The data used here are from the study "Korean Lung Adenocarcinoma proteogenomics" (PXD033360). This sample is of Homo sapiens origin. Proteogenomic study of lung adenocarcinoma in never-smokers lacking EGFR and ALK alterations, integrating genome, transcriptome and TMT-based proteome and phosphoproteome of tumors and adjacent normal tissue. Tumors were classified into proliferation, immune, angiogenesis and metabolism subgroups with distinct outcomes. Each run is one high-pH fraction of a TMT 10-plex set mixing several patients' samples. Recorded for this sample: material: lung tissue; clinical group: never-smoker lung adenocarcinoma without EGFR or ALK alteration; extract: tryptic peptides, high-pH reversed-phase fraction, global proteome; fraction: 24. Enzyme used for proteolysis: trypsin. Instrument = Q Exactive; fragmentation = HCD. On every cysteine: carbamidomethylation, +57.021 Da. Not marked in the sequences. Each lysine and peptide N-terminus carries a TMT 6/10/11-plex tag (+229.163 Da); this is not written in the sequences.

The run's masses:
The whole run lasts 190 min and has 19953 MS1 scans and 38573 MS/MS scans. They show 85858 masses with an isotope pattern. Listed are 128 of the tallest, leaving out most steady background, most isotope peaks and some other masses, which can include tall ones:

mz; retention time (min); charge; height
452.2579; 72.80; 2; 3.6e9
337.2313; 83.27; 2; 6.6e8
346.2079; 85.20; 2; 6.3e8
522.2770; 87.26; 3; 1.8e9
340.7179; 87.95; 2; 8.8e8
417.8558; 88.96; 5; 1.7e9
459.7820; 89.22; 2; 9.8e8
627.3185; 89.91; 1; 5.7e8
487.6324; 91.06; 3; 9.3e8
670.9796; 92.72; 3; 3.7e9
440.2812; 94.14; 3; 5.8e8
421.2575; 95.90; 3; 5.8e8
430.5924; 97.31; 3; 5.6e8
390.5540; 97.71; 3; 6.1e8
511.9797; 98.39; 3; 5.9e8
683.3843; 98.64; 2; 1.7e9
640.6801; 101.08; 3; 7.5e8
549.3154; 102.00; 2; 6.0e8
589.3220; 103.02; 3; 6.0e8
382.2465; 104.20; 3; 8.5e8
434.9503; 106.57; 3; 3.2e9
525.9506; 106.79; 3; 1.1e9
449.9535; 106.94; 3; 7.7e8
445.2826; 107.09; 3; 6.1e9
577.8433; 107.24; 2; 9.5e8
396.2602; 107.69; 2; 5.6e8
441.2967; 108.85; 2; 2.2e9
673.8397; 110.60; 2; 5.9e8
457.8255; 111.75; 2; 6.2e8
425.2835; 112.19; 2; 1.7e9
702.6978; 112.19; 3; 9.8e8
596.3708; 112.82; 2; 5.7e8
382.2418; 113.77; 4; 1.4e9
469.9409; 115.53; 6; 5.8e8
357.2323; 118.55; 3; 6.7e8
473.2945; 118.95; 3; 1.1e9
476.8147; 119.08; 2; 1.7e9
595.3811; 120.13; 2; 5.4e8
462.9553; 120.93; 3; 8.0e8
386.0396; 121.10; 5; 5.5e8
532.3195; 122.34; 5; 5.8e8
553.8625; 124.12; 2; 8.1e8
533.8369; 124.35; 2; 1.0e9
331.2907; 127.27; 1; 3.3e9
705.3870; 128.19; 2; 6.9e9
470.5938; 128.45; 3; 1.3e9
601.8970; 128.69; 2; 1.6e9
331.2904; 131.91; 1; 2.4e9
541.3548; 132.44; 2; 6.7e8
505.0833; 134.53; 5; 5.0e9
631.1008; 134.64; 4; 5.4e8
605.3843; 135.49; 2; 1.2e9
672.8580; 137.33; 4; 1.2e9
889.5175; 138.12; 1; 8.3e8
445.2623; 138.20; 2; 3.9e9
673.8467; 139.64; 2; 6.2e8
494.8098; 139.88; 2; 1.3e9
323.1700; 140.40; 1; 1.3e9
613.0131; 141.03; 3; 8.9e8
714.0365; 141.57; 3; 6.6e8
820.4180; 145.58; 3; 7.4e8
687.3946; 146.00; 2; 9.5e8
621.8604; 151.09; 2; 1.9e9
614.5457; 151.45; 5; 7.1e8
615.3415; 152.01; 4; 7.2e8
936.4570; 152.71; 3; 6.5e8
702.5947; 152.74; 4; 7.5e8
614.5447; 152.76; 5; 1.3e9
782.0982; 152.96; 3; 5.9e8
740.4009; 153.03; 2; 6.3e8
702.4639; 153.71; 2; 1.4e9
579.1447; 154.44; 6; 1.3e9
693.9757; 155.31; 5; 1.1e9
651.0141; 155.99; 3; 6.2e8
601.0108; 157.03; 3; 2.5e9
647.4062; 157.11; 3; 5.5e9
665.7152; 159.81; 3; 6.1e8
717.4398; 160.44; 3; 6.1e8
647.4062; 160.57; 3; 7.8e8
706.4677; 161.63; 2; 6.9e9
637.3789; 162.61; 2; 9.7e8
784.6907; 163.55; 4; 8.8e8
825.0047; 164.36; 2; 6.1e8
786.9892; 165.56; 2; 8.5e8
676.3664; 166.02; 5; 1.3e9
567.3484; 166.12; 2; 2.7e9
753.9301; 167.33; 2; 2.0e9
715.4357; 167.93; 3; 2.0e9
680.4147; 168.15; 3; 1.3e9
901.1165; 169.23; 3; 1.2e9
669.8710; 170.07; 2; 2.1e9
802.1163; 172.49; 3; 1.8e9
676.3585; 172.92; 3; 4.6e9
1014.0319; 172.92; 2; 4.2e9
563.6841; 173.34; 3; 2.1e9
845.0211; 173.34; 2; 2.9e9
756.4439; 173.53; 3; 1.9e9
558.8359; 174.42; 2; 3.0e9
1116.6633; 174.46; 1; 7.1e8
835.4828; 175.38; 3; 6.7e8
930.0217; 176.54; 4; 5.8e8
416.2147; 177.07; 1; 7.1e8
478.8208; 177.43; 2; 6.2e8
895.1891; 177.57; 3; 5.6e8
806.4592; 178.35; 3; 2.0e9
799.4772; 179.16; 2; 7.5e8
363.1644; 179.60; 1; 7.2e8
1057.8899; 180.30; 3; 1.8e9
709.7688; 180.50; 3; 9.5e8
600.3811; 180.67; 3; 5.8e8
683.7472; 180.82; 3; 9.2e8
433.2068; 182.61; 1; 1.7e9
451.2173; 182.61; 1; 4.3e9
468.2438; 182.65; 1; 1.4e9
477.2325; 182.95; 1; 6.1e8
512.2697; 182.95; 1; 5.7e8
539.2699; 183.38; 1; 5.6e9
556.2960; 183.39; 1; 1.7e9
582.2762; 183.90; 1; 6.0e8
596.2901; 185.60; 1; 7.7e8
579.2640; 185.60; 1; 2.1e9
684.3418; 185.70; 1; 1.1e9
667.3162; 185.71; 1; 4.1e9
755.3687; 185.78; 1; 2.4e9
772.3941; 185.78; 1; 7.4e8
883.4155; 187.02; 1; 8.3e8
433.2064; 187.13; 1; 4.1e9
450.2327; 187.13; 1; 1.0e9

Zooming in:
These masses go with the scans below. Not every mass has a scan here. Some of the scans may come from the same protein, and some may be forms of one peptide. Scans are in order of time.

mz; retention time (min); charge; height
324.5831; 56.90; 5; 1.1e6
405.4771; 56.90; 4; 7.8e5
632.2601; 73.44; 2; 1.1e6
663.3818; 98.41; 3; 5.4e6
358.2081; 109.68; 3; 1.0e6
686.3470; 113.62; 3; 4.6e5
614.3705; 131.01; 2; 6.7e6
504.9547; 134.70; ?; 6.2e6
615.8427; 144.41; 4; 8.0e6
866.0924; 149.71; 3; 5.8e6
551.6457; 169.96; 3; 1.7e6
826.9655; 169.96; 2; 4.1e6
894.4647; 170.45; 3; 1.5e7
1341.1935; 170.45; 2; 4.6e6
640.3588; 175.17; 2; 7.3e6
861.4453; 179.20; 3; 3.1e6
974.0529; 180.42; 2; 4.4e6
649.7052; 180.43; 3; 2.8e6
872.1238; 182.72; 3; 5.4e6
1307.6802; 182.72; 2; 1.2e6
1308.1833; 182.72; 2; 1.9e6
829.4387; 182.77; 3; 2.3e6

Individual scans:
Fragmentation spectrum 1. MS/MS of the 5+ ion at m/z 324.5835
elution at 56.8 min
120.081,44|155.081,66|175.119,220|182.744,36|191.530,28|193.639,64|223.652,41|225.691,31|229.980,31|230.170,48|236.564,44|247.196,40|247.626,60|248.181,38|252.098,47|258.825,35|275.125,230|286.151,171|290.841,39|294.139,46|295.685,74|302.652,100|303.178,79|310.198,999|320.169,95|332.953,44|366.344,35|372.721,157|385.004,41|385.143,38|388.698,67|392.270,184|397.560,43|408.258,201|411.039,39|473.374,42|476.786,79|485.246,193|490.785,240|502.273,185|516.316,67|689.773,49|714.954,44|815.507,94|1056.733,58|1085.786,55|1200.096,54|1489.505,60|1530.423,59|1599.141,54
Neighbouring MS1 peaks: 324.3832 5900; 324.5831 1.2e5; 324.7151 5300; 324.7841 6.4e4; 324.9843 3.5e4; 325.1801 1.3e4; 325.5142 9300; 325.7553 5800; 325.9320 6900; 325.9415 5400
Fragment ions:
ion	m/z
imm F	120.081
y1	175.119
b1++	193.639
tag ion	230.170
y2-NH3	286.151
b3++	295.685
y2	303.178
y5++	320.169
b5++	372.721
y6++	388.698
y4-NH3	485.246
b7++	490.785
y4	502.273
b2-NH3	516.316
Top hit: RFGGPVHHQAQR
Est. probability: 0.99
Protein: ELAV-like protein 1 (ELAVL1, Q15717)

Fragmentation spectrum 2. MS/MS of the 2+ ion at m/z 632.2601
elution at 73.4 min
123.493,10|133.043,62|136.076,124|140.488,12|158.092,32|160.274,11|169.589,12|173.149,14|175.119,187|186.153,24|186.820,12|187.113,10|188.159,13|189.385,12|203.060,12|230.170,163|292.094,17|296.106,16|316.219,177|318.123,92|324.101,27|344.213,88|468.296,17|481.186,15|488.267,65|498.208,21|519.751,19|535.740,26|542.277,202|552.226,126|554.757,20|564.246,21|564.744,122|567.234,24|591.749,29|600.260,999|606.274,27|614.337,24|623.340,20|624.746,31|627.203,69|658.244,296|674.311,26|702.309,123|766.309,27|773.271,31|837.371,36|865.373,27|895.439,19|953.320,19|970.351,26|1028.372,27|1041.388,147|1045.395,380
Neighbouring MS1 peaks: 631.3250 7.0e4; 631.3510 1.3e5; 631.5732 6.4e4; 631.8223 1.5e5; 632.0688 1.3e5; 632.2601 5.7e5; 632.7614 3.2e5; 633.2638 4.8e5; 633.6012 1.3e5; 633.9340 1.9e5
Fragment ions:
ion	m/z
imm C(cam)	133.043
imm Y	136.076
y1-NH3	158.092
y1	175.119
tag ion	230.170
a1	316.219
y2-NH3	318.123
b1	344.213
y3-NH3	481.186
y3	498.208
b3-CH4SO	542.277
p-CH4SO++	600.260
b3	606.274
y4	658.244
b4-CH4SO	702.309
b4	766.309
y5	773.271
b5-CH4SO	865.373
Top hit: NM(+15.99)DCYCR
Est. probability: 0.99
Protein: Neutrophil defensin 3 (DEFA3, P59666)

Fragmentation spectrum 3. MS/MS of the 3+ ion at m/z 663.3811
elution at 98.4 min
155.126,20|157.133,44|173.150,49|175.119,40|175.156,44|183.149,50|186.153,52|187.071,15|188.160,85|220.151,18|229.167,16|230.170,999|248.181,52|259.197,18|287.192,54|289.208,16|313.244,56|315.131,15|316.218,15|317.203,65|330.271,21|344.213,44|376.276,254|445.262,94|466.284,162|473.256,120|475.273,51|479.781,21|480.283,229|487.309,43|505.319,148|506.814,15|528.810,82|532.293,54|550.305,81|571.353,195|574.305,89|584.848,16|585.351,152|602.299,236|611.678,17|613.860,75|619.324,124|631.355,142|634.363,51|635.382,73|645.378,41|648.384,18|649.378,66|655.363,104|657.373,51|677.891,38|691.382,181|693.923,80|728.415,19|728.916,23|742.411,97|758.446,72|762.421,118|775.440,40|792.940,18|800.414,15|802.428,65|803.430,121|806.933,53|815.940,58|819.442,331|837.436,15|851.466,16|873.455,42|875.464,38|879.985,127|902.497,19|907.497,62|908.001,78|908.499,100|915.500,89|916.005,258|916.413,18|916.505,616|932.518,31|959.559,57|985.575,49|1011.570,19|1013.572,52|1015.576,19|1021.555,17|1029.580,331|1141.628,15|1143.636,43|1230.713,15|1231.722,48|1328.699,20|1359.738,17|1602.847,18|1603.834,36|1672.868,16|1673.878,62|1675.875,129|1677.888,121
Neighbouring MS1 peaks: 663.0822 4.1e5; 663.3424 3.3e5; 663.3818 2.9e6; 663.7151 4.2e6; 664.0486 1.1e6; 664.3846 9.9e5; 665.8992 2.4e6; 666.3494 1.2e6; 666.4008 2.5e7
Fragment ions:
ion	m/z
tag ion	230.170
a1	259.197
b1	287.192
internal GAGE	315.131
a2	316.218
b2	344.213
y1	376.276
a3	445.262
b3	473.256
b5++	480.283
y2-H2O	487.309
y2	505.319
b6++	528.810
a4	574.305
b7++	585.351
b4	602.299
b8++	613.860
y3	634.363
b9++	649.378
p-H2O+++	657.373
b10++	677.891
y4	691.382
y9++	693.923
b11++	742.411
y10++	758.446
y5	762.421
b12++	806.933
y6	819.442
y7-NH3	915.500
y7	932.518
b5	959.559
y8-H2O	1011.570
y8	1029.580
Top hit: GGEEKPIGAGEEK
Est. probability: 0.99
Protein: Threonine--tRNA ligase 1, cytoplasmic (TARS1, P26639)

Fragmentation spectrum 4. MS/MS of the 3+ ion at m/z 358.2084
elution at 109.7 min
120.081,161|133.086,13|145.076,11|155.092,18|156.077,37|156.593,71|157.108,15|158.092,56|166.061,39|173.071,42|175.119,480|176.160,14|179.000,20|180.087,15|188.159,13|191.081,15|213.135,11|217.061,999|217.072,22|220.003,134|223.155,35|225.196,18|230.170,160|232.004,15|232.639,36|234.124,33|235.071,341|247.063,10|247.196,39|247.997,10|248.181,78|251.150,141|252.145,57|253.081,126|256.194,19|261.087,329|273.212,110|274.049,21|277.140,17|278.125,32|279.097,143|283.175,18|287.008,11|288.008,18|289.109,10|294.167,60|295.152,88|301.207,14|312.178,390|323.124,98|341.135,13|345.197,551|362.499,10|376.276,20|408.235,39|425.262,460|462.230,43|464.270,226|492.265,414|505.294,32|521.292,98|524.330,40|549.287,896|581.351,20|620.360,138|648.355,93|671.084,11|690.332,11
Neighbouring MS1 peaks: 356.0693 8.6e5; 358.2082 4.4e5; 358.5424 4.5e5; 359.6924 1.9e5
Fragment ions:
ion	m/z
imm F	120.081
y2++	156.593
y1-H2O	157.108
y1-NH3	158.092
y1	175.119
y3++	213.135
internal LH-CO	223.155
tag ion	230.170
internal LH	251.150
y2-H2O	294.167
y2-NH3	295.152
y2	312.178
b1	345.197
y3-NH3	408.235
y3	425.262
a2	464.270
b2	492.265
a3	521.292
y4	524.330
b3	549.287
y5	581.351
a4	620.360
b4	648.355
Top hit: DFGVLHR
Est. probability: 0.99
Protein: Threonine--tRNA ligase 1, cytoplasmic (TARS1, P26639) (or a close relative)

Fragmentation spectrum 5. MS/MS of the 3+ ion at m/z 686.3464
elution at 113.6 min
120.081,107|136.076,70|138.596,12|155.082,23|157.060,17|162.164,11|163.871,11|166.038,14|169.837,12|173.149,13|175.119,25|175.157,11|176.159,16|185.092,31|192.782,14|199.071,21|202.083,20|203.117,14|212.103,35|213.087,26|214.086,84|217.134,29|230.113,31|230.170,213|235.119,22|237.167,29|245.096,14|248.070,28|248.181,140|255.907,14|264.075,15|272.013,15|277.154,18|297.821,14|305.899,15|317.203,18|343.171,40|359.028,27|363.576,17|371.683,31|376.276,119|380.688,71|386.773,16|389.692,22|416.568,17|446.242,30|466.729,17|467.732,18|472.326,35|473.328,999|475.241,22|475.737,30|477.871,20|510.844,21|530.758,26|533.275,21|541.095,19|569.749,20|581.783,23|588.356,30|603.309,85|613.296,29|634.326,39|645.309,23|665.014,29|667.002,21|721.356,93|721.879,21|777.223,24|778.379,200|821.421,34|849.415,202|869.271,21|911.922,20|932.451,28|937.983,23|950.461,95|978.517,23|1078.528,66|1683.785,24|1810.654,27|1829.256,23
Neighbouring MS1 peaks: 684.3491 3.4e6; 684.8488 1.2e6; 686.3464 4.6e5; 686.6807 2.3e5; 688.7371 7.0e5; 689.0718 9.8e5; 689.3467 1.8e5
Fragment ions:
ion	m/z
imm F	120.081
internal PD-CO	185.092
internal TQ-H2O	212.103
internal PD	213.087
internal TQ	230.113
tag ion	230.170
y2++	237.167
internal M(+15.99)P	245.096
b1	317.203
y1	376.276
b2	446.242
y2	473.328
b3	533.275
y3	588.356
b4	634.326
p-CH4SO+++	665.014
b5	721.356
b6	778.379
a7	821.421
b7	849.415
b8-H2O	932.451
b8	950.461
b9	1078.528
Top hit: SESTSGATQFM(+15.99)PDPK
Est. probability: 0.99
Protein: MICOS complex subunit MIC27 (APOOL, Q6UXV4)

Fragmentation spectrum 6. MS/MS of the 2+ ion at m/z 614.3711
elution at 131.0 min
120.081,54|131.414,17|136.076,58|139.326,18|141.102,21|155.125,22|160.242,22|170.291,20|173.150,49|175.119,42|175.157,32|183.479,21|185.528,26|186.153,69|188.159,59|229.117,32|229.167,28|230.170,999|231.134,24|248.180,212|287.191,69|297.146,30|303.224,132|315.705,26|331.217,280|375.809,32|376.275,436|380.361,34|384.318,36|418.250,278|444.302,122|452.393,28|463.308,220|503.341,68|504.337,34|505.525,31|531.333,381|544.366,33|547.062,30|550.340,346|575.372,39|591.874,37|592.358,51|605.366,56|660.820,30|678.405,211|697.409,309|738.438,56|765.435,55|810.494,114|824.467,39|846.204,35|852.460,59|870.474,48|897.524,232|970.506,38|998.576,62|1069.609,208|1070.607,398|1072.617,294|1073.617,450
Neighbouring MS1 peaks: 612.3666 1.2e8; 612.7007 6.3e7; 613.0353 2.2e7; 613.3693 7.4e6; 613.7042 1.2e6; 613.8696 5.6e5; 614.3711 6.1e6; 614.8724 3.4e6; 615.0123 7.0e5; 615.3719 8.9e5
Fragment ions:
ion	m/z
imm F	120.081
tag ion	230.170
a1	303.224
b1	331.217
y1	376.275
b2	418.250
y2	463.308
a3	503.341
b3	531.333
y3	550.340
p-H2O++	605.366
b4	678.405
y4	697.409
b5	765.435
y5	810.494
a6	824.467
b6	852.460
y6	897.524
Top hit: TSLFSSK
Est. probability: 0.99
Protein: Nucleoporin NDC1 (NDC1, Q9BTX1)

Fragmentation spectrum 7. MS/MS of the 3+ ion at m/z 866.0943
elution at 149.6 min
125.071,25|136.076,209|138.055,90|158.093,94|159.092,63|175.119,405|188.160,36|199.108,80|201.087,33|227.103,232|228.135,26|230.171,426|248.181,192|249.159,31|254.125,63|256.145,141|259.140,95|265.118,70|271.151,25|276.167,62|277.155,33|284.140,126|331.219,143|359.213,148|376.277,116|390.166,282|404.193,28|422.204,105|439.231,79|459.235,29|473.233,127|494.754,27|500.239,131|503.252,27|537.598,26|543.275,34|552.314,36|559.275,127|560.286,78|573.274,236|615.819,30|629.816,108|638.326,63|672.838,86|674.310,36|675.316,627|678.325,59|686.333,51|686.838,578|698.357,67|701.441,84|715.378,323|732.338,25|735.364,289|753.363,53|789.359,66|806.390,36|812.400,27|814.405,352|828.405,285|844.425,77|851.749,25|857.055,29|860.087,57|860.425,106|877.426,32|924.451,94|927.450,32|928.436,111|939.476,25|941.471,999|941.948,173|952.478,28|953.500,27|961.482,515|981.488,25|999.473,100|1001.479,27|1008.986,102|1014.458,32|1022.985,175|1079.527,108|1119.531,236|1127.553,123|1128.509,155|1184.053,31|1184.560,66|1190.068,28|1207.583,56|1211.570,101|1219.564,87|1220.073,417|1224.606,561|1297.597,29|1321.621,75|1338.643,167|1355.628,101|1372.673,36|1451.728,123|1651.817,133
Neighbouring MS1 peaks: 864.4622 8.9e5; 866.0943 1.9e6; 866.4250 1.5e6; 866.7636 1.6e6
Fragment ions:
ion	m/z
imm Y	136.076
y1-NH3	158.093
imm W	159.092
y1	175.119
internal PE-CO	199.108
internal AE	201.087
internal PE	227.103
internal LN	228.135
tag ion	230.171
internal YI-CO	249.159
internal PW-CO	256.145
y2-NH3	259.140
internal YT	265.118
internal GGR	271.151
y2	276.167
internal YI	277.155
internal PW	284.140
a1	331.219
b1	359.213
internal PEY	390.166
y3-NH3	422.204
y3	439.231
b8++	473.233
b9-NH3++	500.239
internal PEYI	503.252
y4	552.314
b4	560.286
b10++	573.274
b11++	629.816
b5	675.316
b12-NH3++	678.325
b12++	686.838
y5-NH3	698.357
y5	715.378
b6	732.338
b13++	735.364
b7	789.359
b14++	828.405
y6	844.425
p-H2O+++	860.087
p-NH3+++	860.425
y7-NH3	924.451
b8-H2O	927.450
b8-NH3	928.436
y7	941.471
y16-H2O++	952.478
y16++	961.482
b9-NH3	999.473
b17++	1022.985
b18++	1079.527
y20++	1119.531
y8	1127.553
b10-NH3	1128.509
y9-NH3	1207.583
b20++	1211.570
y9	1224.606
y10-NH3	1321.621
y10	1338.643
b12	1372.673
y11	1451.728
y13	1651.817
Top hit: EGSGDGGRAELNPWPEYIYTR
Est. probability: 0.99
Protein: Threonine--tRNA ligase 1, cytoplasmic (TARS1, P26639)

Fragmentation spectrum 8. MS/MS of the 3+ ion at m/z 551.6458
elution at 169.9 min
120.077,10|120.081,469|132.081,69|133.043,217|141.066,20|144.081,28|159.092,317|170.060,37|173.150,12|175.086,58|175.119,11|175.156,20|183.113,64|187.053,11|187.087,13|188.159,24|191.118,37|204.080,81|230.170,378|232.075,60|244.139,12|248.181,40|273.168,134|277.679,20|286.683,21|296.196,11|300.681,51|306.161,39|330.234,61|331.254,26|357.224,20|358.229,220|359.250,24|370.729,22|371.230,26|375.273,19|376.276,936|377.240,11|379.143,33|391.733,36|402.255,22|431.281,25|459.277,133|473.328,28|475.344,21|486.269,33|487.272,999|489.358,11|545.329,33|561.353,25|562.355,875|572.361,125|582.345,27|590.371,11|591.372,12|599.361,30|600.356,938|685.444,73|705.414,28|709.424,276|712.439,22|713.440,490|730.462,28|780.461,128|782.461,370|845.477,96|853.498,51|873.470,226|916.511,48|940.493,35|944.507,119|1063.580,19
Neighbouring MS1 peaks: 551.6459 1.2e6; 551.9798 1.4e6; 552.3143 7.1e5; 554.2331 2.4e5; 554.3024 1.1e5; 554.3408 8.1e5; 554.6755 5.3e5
Fragment ions:
ion	m/z
imm F	120.081
imm C(cam)	133.043
imm W	159.092
internal CA-CO	204.080
tag ion	230.170
internal CA	232.075
y2-NH3++	273.168
a1	330.234
b1	358.229
y1-NH3	359.250
y1	376.276
internal CAF	379.143
a2	459.277
b2	487.272
y2-NH3	545.329
y2	562.355
a3	572.361
b3-H2O	582.345
b3	600.356
a4	685.444
y3	709.424
b4	713.440
y4	780.461
a5	845.477
b5	873.470
a6	916.511
y5	940.493
b6	944.507
Top hit: QELLCAFWK
Est. probability: 0.99
Protein: Adhesion G protein-coupled receptor E5 (ADGRE5, P48960)

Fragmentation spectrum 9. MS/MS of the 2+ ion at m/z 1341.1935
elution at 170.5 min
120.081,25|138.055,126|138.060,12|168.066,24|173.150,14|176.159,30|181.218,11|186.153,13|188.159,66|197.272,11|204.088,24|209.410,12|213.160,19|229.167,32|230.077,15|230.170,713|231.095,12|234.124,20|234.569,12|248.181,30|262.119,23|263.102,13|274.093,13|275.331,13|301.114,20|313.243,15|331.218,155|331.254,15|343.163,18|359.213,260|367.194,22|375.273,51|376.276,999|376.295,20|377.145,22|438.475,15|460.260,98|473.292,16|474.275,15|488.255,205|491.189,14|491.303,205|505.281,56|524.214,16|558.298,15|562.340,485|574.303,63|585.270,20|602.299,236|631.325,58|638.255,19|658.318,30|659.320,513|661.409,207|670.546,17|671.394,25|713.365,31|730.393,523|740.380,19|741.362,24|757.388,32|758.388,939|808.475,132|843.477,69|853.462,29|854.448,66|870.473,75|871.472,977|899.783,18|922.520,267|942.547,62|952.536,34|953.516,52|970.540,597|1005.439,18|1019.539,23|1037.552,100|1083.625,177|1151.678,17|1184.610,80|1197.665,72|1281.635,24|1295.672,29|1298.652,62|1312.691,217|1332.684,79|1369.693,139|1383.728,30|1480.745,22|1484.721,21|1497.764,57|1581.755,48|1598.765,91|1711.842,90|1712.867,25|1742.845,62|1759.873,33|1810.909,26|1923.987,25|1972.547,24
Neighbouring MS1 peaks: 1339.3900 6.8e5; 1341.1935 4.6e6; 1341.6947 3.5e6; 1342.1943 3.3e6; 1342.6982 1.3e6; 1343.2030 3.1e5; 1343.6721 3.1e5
Fragment ions:
ion	m/z
imm F	120.081
internal VL	213.160
internal ND	230.077
tag ion	230.170
internal NF-CO	234.124
internal NF	262.119
internal FD	263.102
internal ENG	301.114
a1	331.218
internal LND	343.163
b1	359.213
y1	376.276
internal NFD	377.145
a2	460.260
y2-H2O	473.292
y2-NH3	474.275
b2	488.255
internal NFDN	491.189
y2	491.303
internal FDNF	524.214
y3	562.340
a3	574.303
b3-NH3	585.270
b3	602.299
a4	631.325
b4	659.320
y4	661.409
a5	730.393
b5-H2O	740.380
b5-NH3	741.362
b5	758.388
y5	808.475
a6	843.477
b6-H2O	853.462
b6-NH3	854.448
b6	871.472
y6	922.520
a7	942.547
b7-H2O	952.536
b7-NH3	953.516
b7	970.540
y7-H2O	1019.539
y7	1037.552
b8	1083.625
y8	1184.610
b9	1197.665
y9-NH3	1281.635
b10-NH3	1295.672
y9	1298.652
b10	1312.691
p-NH3++	1332.684
y10	1369.693
b11	1383.728
b12-NH3	1480.745
y11	1484.721
b12	1497.764
y12	1598.765
y13	1711.842
b14-NH3	1742.845
b14	1759.873
y14	1810.909
y15	1923.987
Top hit: EENGVLVLNDANFDNFVADK
Est. probability: 0.99
Protein: Protein disulfide-isomerase A4 (PDIA4, P13667)

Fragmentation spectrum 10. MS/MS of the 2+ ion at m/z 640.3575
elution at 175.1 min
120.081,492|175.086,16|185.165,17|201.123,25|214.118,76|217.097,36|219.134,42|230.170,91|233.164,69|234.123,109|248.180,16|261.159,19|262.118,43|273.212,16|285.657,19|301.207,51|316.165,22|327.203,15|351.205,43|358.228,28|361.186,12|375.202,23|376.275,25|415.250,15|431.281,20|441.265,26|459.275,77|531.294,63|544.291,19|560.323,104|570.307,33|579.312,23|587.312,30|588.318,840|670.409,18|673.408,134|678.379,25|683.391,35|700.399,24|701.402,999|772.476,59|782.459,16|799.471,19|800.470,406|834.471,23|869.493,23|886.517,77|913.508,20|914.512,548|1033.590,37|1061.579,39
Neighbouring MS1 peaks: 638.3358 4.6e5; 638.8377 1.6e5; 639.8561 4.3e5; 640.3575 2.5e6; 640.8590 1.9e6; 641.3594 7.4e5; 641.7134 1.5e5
Fragment ions:
ion	m/z
imm F	120.081
y2-H2O	201.123
internal VN	214.118
y2	219.134
tag ion	230.170
internal FL-CO	233.164
internal NF-CO	234.123
internal FL	261.159
internal NF	262.118
a1	273.212
b1	301.207
internal LVN	327.203
b2	358.228
internal VNF	361.186
internal NFL	375.202
a3	431.281
b3-H2O	441.265
b3	459.275
a4	560.323
b4-H2O	570.307
y5	579.312
b4	588.318
a5	673.408
b5-H2O	683.391
b5	701.402
a6	772.476
b6-H2O	782.459
b6	800.470
a7	886.517
b7	914.512
a8	1033.590
b8	1061.579
Top hit: AGTELVNFLS
Est. probability: 0.99
Protein: Apolipoprotein A-II (APOA2, P02652)

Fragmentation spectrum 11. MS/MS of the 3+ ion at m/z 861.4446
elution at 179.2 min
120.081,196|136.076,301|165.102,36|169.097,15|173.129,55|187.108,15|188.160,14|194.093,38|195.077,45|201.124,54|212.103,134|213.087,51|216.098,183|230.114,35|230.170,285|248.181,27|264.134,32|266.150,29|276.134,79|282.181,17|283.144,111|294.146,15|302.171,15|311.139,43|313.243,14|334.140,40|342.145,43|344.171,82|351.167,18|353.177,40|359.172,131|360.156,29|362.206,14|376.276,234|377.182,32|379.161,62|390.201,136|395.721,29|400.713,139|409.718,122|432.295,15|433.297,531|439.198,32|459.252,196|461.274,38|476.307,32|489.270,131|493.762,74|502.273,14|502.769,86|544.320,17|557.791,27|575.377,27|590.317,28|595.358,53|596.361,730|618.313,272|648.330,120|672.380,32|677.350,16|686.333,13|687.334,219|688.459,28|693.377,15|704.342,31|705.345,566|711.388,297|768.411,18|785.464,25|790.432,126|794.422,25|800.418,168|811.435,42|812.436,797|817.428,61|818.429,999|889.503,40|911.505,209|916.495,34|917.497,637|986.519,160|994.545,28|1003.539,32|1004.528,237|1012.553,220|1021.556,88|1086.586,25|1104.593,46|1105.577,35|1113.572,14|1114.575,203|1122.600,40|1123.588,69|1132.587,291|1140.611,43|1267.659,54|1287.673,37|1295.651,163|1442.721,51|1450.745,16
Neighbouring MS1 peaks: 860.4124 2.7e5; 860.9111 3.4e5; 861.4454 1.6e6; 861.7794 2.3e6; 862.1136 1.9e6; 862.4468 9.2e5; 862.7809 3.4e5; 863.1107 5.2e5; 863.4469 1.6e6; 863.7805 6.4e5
Fragment ions:
ion	m/z
imm F	120.081
imm Y	136.076
internal VS-H2O	169.097
internal SL-CO	173.129
internal VS	187.108
internal SL	201.124
internal QT-H2O	212.103
internal SQ	216.098
internal QT	230.114
tag ion	230.170
internal FQ	276.134
internal YF-CO	283.144
internal TVT	302.171
internal YF	311.139
internal FQT-H2O	359.172
a1	362.206
y1	376.276
internal FQT	377.182
internal SQY	379.161
b1	390.201
y2	433.297
internal QYF	439.198
a2	461.274
b2	489.270
a3	590.317
y3	596.361
b3	618.313
a4	677.350
b4-H2O	687.334
y4-H2O	693.377
b4	705.345
y4	711.388
a5	790.432
y5-H2O	794.422
b5-H2O	800.418
y5	812.436
b5	818.429
a6	889.503
y6	911.505
b6	917.497
b7-H2O	986.519
y7-H2O	994.545
b7	1004.528
y7	1012.553
a8	1104.593
b8-H2O	1114.575
y8-H2O	1122.600
y8-NH3	1123.588
b8	1132.587
y8	1140.611
a9	1267.659
y9	1287.673
b9	1295.651
b10	1442.721
y10	1450.745
Top hit: CVESLVSQYFQTVTDYGK
Est. probability: 0.99
Protein: Apolipoprotein A-II (APOA2, P02652)

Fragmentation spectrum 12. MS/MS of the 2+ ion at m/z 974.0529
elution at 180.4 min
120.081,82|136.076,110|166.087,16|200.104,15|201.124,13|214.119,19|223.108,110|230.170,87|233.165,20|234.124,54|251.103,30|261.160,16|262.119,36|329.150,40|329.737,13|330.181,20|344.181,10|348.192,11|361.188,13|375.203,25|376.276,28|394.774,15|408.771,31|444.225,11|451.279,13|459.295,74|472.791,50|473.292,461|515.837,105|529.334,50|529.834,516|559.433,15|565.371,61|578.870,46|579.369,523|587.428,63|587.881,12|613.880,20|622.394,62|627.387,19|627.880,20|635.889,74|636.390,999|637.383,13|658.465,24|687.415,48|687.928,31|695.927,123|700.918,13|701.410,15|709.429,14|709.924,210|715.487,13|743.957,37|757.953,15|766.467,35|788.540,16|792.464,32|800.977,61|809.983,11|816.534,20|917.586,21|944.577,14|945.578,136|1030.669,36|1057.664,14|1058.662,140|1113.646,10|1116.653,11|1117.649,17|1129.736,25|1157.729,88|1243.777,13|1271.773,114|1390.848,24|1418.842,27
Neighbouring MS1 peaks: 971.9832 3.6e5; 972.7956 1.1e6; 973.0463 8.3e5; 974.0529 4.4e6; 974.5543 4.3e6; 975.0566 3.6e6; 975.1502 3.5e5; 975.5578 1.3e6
Fragment ions:
ion	m/z
imm F	120.081
imm Y	136.076
y1	166.087
internal LS	201.124
internal VN	214.119
internal SY-CO	223.108
tag ion	230.170
internal FL-CO	233.165
internal NF-CO	234.124
internal SY	251.103
internal FL	261.160
internal NF	262.119
y2	329.150
internal FLS-H2O	330.181
internal TEL	344.181
internal FLS	348.192
internal VNF	361.188
internal NFL	375.203
b6++	529.834
a1	559.433
b7++	579.369
b1	587.428
b8-H2O++	627.387
b8-NH3++	627.880
b8++	636.390
b2	658.465
b9-H2O++	700.918
b9-NH3++	701.410
b9++	709.924
b3	715.487
b10-NH3++	757.953
b10++	766.467
a4	788.540
b11-H2O++	800.977
b11++	809.983
b4	816.534
a5	917.586
b5	945.578
a6	1030.669
b6	1058.662
a7	1129.736
b7	1157.729
a8	1243.777
b8	1271.773
a9	1390.848
b9	1418.842
Top hit: KAGTELVNFLSYF
Est. probability: 0.99
Protein: Apolipoprotein A-II (APOA2, P02652)

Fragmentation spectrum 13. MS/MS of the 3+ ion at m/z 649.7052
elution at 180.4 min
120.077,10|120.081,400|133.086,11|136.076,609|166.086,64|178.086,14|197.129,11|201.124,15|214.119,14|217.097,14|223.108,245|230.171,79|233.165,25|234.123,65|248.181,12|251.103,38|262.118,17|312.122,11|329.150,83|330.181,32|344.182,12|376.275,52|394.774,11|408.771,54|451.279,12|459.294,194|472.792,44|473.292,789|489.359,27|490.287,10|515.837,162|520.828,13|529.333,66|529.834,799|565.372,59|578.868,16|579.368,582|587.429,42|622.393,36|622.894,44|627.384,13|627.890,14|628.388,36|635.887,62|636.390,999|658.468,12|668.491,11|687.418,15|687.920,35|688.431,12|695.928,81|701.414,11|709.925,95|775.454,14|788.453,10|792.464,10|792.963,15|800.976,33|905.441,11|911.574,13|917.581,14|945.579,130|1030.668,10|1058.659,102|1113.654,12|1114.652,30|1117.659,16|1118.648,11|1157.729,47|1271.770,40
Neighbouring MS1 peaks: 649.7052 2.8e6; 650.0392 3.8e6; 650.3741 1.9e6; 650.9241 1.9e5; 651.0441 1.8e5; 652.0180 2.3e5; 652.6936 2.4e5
Same neutral mass as scan 12, in a different charge state and at about the same time. The peaks in common include that scan's b6++, b7, b7++, b8, b8++, b9++, y1 and y2.
Fragment ions:
ion	m/z
imm F	120.081
imm Y	136.076
y1	166.086
internal LS	201.124
internal VN	214.119
internal SY-CO	223.108
tag ion	230.171
internal NF-CO	234.123
internal SY	251.103
internal NF	262.118
y2	329.150
internal TEL	344.182
b4++	408.771
b5++	473.292
b6-H2O++	520.828
b6++	529.834
b7++	579.368
b1	587.429
b8-H2O++	627.384
b8-H2O++ M+1	627.890
b8++	636.390
b2	658.468
b9-NH3++	701.414
b9++	709.925
b11-H2O++	800.976
a5	917.581
b5	945.579
a6	1030.668
b6	1058.659
b7	1157.729
b8	1271.770
Top hit: KAGTELVNFLSYF
Est. probability: 0.99
Protein: Apolipoprotein A-II (APOA2, P02652)

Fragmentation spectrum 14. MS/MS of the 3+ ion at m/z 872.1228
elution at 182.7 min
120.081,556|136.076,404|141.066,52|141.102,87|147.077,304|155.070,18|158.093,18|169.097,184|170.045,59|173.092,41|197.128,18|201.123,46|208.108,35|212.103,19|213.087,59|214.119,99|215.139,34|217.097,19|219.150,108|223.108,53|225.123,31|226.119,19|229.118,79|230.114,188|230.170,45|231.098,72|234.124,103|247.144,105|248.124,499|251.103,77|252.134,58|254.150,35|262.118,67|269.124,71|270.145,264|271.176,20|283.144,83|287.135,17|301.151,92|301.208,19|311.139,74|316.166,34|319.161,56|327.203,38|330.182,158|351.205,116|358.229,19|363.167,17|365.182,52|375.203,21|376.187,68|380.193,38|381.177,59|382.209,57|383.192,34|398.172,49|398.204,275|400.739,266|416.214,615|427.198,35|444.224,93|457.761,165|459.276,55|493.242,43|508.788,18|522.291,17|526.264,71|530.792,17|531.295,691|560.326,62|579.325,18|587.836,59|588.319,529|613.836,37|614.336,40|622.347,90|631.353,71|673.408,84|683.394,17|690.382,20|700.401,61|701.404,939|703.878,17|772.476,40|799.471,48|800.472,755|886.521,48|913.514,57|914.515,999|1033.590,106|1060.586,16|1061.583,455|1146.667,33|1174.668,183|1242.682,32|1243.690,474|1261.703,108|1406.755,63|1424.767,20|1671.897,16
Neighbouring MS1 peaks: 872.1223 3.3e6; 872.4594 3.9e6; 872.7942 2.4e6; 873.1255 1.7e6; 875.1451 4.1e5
Against scan 10, the neutral mass is about 1334.65 Da heavier. The peaks in common include scan 10's b1, b2, b3, b4, b5, b6, b7 and b8.
Fragment ions:
ion	m/z
imm F	120.081
imm Y	136.076
internal PA-CO	141.102
y1	147.077
internal PA	169.097
internal AT	173.092
internal LS	201.123
internal VN	214.119
internal FV-CO	219.150
internal SY-CO	223.108
internal QP	226.119
internal VE	229.118
y2-H2O	230.114
tag ion	230.170
y2-NH3	231.098
internal NF-CO	234.124
internal FV	247.144
y2	248.124
internal SY	251.103
internal PAT-H2O	252.134
internal NF	262.118
internal GTQ-H2O	269.124
internal PAT	270.145
internal YF-CO	283.144
internal GTQ	287.135
y3-H2O	301.151
b1	301.208
internal YF	311.139
y3	319.161
internal LVN	327.203
b2	358.229
internal NFL	375.203
internal FVE	376.187
internal SYF	398.172
y4-H2O	398.204
y4	416.214
b3	459.276
y5-H2O	526.264
a4	560.326
b4	588.319
a5	673.408
b5-H2O	683.394
b5	701.404
a6	772.476
b6	800.472
a7	886.521
b7	914.515
a8	1033.590
b8	1061.583
a9	1146.667
b9	1174.668
b10-H2O	1243.690
b10	1261.703
b11-H2O	1406.755
b11	1424.767
Top hit: AGTELVNFLSYFVELGTQPATQ
Est. probability: 0.99
Protein: Apolipoprotein A-II (APOA2, P02652)

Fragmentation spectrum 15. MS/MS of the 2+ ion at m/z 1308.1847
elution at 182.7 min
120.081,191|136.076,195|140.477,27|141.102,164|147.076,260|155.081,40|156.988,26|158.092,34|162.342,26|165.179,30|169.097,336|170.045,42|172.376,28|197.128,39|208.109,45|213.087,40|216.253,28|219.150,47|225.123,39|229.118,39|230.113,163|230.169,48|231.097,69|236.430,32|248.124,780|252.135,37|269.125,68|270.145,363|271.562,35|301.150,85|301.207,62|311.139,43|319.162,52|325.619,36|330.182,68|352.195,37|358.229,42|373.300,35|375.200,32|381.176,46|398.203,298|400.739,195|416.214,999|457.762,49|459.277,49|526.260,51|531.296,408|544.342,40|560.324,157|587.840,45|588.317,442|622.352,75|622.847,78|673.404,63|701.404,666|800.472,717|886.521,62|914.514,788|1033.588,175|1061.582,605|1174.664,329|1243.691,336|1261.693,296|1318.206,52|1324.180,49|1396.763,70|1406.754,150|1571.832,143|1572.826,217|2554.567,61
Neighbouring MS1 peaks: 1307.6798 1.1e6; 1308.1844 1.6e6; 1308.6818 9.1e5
Fragment ions:
ion	m/z
imm F	120.081
imm Y	136.076
internal PA-CO	141.102
y1	147.076
internal PA	169.097
internal VE	229.118
y2-H2O	230.113
tag ion	230.169
y2-NH3	231.097
y2	248.124
internal PAT-H2O	252.135
internal PAT	270.145
y3-H2O	301.150
b1	301.207
internal YF	311.139
y3	319.162
b2	358.229
internal NFL	375.200
y4-H2O	398.203
y4	416.214
b3	459.277
y5-H2O	526.260
a4	560.324
b4	588.317
a5	673.404
b5	701.404
b6	800.472
a7	886.521
b7	914.514
a8	1033.588
b8	1061.582
b9	1174.664
b10-H2O	1243.691
b10	1261.693
b11-H2O	1406.754
b12	1571.832
b12 M+1	1572.826
Top hit: AGTELVNFLSYFVELGTQPATQ selected as M+1
Est. probability: 0.99
Protein: Apolipoprotein A-II (APOA2, P02652)

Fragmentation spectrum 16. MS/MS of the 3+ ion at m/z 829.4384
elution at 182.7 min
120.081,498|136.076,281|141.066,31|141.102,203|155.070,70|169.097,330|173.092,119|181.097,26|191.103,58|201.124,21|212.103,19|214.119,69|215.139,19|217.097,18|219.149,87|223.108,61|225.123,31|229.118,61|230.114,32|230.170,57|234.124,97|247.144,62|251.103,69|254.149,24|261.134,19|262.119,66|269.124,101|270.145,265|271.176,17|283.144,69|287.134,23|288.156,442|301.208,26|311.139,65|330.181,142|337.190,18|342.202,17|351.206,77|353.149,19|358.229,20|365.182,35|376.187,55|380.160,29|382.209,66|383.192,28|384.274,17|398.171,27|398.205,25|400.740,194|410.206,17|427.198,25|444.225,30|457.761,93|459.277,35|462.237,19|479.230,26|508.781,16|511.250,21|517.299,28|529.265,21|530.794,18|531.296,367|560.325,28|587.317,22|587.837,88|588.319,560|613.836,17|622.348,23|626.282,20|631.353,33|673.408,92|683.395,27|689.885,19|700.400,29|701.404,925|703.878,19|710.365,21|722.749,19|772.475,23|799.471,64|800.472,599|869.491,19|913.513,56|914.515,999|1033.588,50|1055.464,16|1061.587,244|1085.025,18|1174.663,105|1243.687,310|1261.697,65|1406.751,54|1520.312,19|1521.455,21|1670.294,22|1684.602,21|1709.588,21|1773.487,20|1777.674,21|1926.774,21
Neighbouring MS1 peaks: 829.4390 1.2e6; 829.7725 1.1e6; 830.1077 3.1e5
Relative to scan 14, the neutral mass is about 128.05 Da lighter. The peaks in common include scan 14's b3, b4, b5, b6, b7, b8, b9 and b10. Shifted by that mass: scan 14's y3 to 191.103 (y2 here), y4 to 288.156 (y3 here).
Fragment ions:
ion	m/z
imm F	120.081
imm Y	136.076
internal PA-CO	141.102
internal PA	169.097
y2-H2O	173.092
y2	191.103
internal LS	201.124
internal TQ-H2O	212.103
internal VN	214.119
internal FV-CO	219.149
internal SY-CO	223.108
internal VE	229.118
internal TQ	230.114
tag ion	230.170
internal NF-CO	234.124
internal FV	247.144
internal SY	251.103
internal NF	262.119
internal GTQ-H2O	269.124
y3-H2O	270.145
internal YF-CO	283.144
internal GTQ	287.134
y3	288.156
b1	301.208
internal YF	311.139
internal ELV	342.202
b2	358.229
internal FVE	376.187
internal SYF-H2O	380.160
internal SYF	398.171
y4-H2O	398.205
internal YFV	410.206
b3	459.277
internal NFLS	462.237
a4	560.325
b4	588.319
a5	673.408
b5-H2O	683.395
b5	701.404
y19+++	710.365
a6	772.475
b6	800.472
b7	914.515
a8	1033.588
b8	1061.587
b9	1174.663
b10-H2O	1243.687
b10	1261.697
b11-H2O	1406.751
Top hit: AGTELVNFLSYFVELGTQPAT
Est. probability: 0.99
Protein: Apolipoprotein A-II (APOA2, P02652)

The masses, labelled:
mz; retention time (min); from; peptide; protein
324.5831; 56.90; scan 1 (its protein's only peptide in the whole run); RFGGPVHHQAQR; ELAVL1 (rests on one peptide)
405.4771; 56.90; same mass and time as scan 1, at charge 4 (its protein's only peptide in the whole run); RFGGPVHHQAQR; ELAVL1 (rests on one peptide)
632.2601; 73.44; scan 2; NM(+15.99)DCYCR; DEFA3
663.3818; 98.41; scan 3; GGEEKPIGAGEEK; TARS1
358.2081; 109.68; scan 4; DFGVLHR; TARS1 (or a close relative)
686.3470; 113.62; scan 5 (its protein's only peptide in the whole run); SESTSGATQFM(+15.99)PDPK; APOOL (rests on one peptide)
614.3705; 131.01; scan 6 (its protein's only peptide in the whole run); TSLFSSK; NDC1 (rests on one peptide)
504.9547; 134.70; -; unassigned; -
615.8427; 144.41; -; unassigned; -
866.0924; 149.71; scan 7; EGSGDGGRAELNPWPEYIYTR; TARS1
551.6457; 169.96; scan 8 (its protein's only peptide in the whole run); QELLCAFWK; ADGRE5 (rests on one peptide)
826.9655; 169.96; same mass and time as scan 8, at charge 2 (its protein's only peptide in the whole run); QELLCAFWK; ADGRE5 (rests on one peptide)
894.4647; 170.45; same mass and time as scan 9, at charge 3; EENGVLVLNDANFDNFVADK; PDIA4
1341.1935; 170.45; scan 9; EENGVLVLNDANFDNFVADK; PDIA4
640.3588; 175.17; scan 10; AGTELVNFLS; APOA2
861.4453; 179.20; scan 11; CVESLVSQYFQTVTDYGK; APOA2
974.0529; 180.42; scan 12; KAGTELVNFLSYF; APOA2
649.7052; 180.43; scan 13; KAGTELVNFLSYF; APOA2
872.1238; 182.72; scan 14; AGTELVNFLSYFVELGTQPATQ; APOA2
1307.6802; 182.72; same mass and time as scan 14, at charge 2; AGTELVNFLSYFVELGTQPATQ; APOA2
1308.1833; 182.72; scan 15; AGTELVNFLSYFVELGTQPATQ selected as M+1; APOA2
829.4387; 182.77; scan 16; AGTELVNFLSYFVELGTQPAT; APOA2

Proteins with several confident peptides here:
- Scans 3, 4 and 7: 3 peptides of Threonine--tRNA ligase 1, cytoplasmic (TARS1, P26639). These scans cover residues 14-26, 37-57 and 436-442 of its 723 residues. 1 of the peptides could also come from a close relative.
- Scans 10, 11, 12, 13, 14, 15 and 16: 5 peptides of Apolipoprotein A-II (APOA2, P02652). These scans cover residues 29-46 and 78-100 of its 100 residues.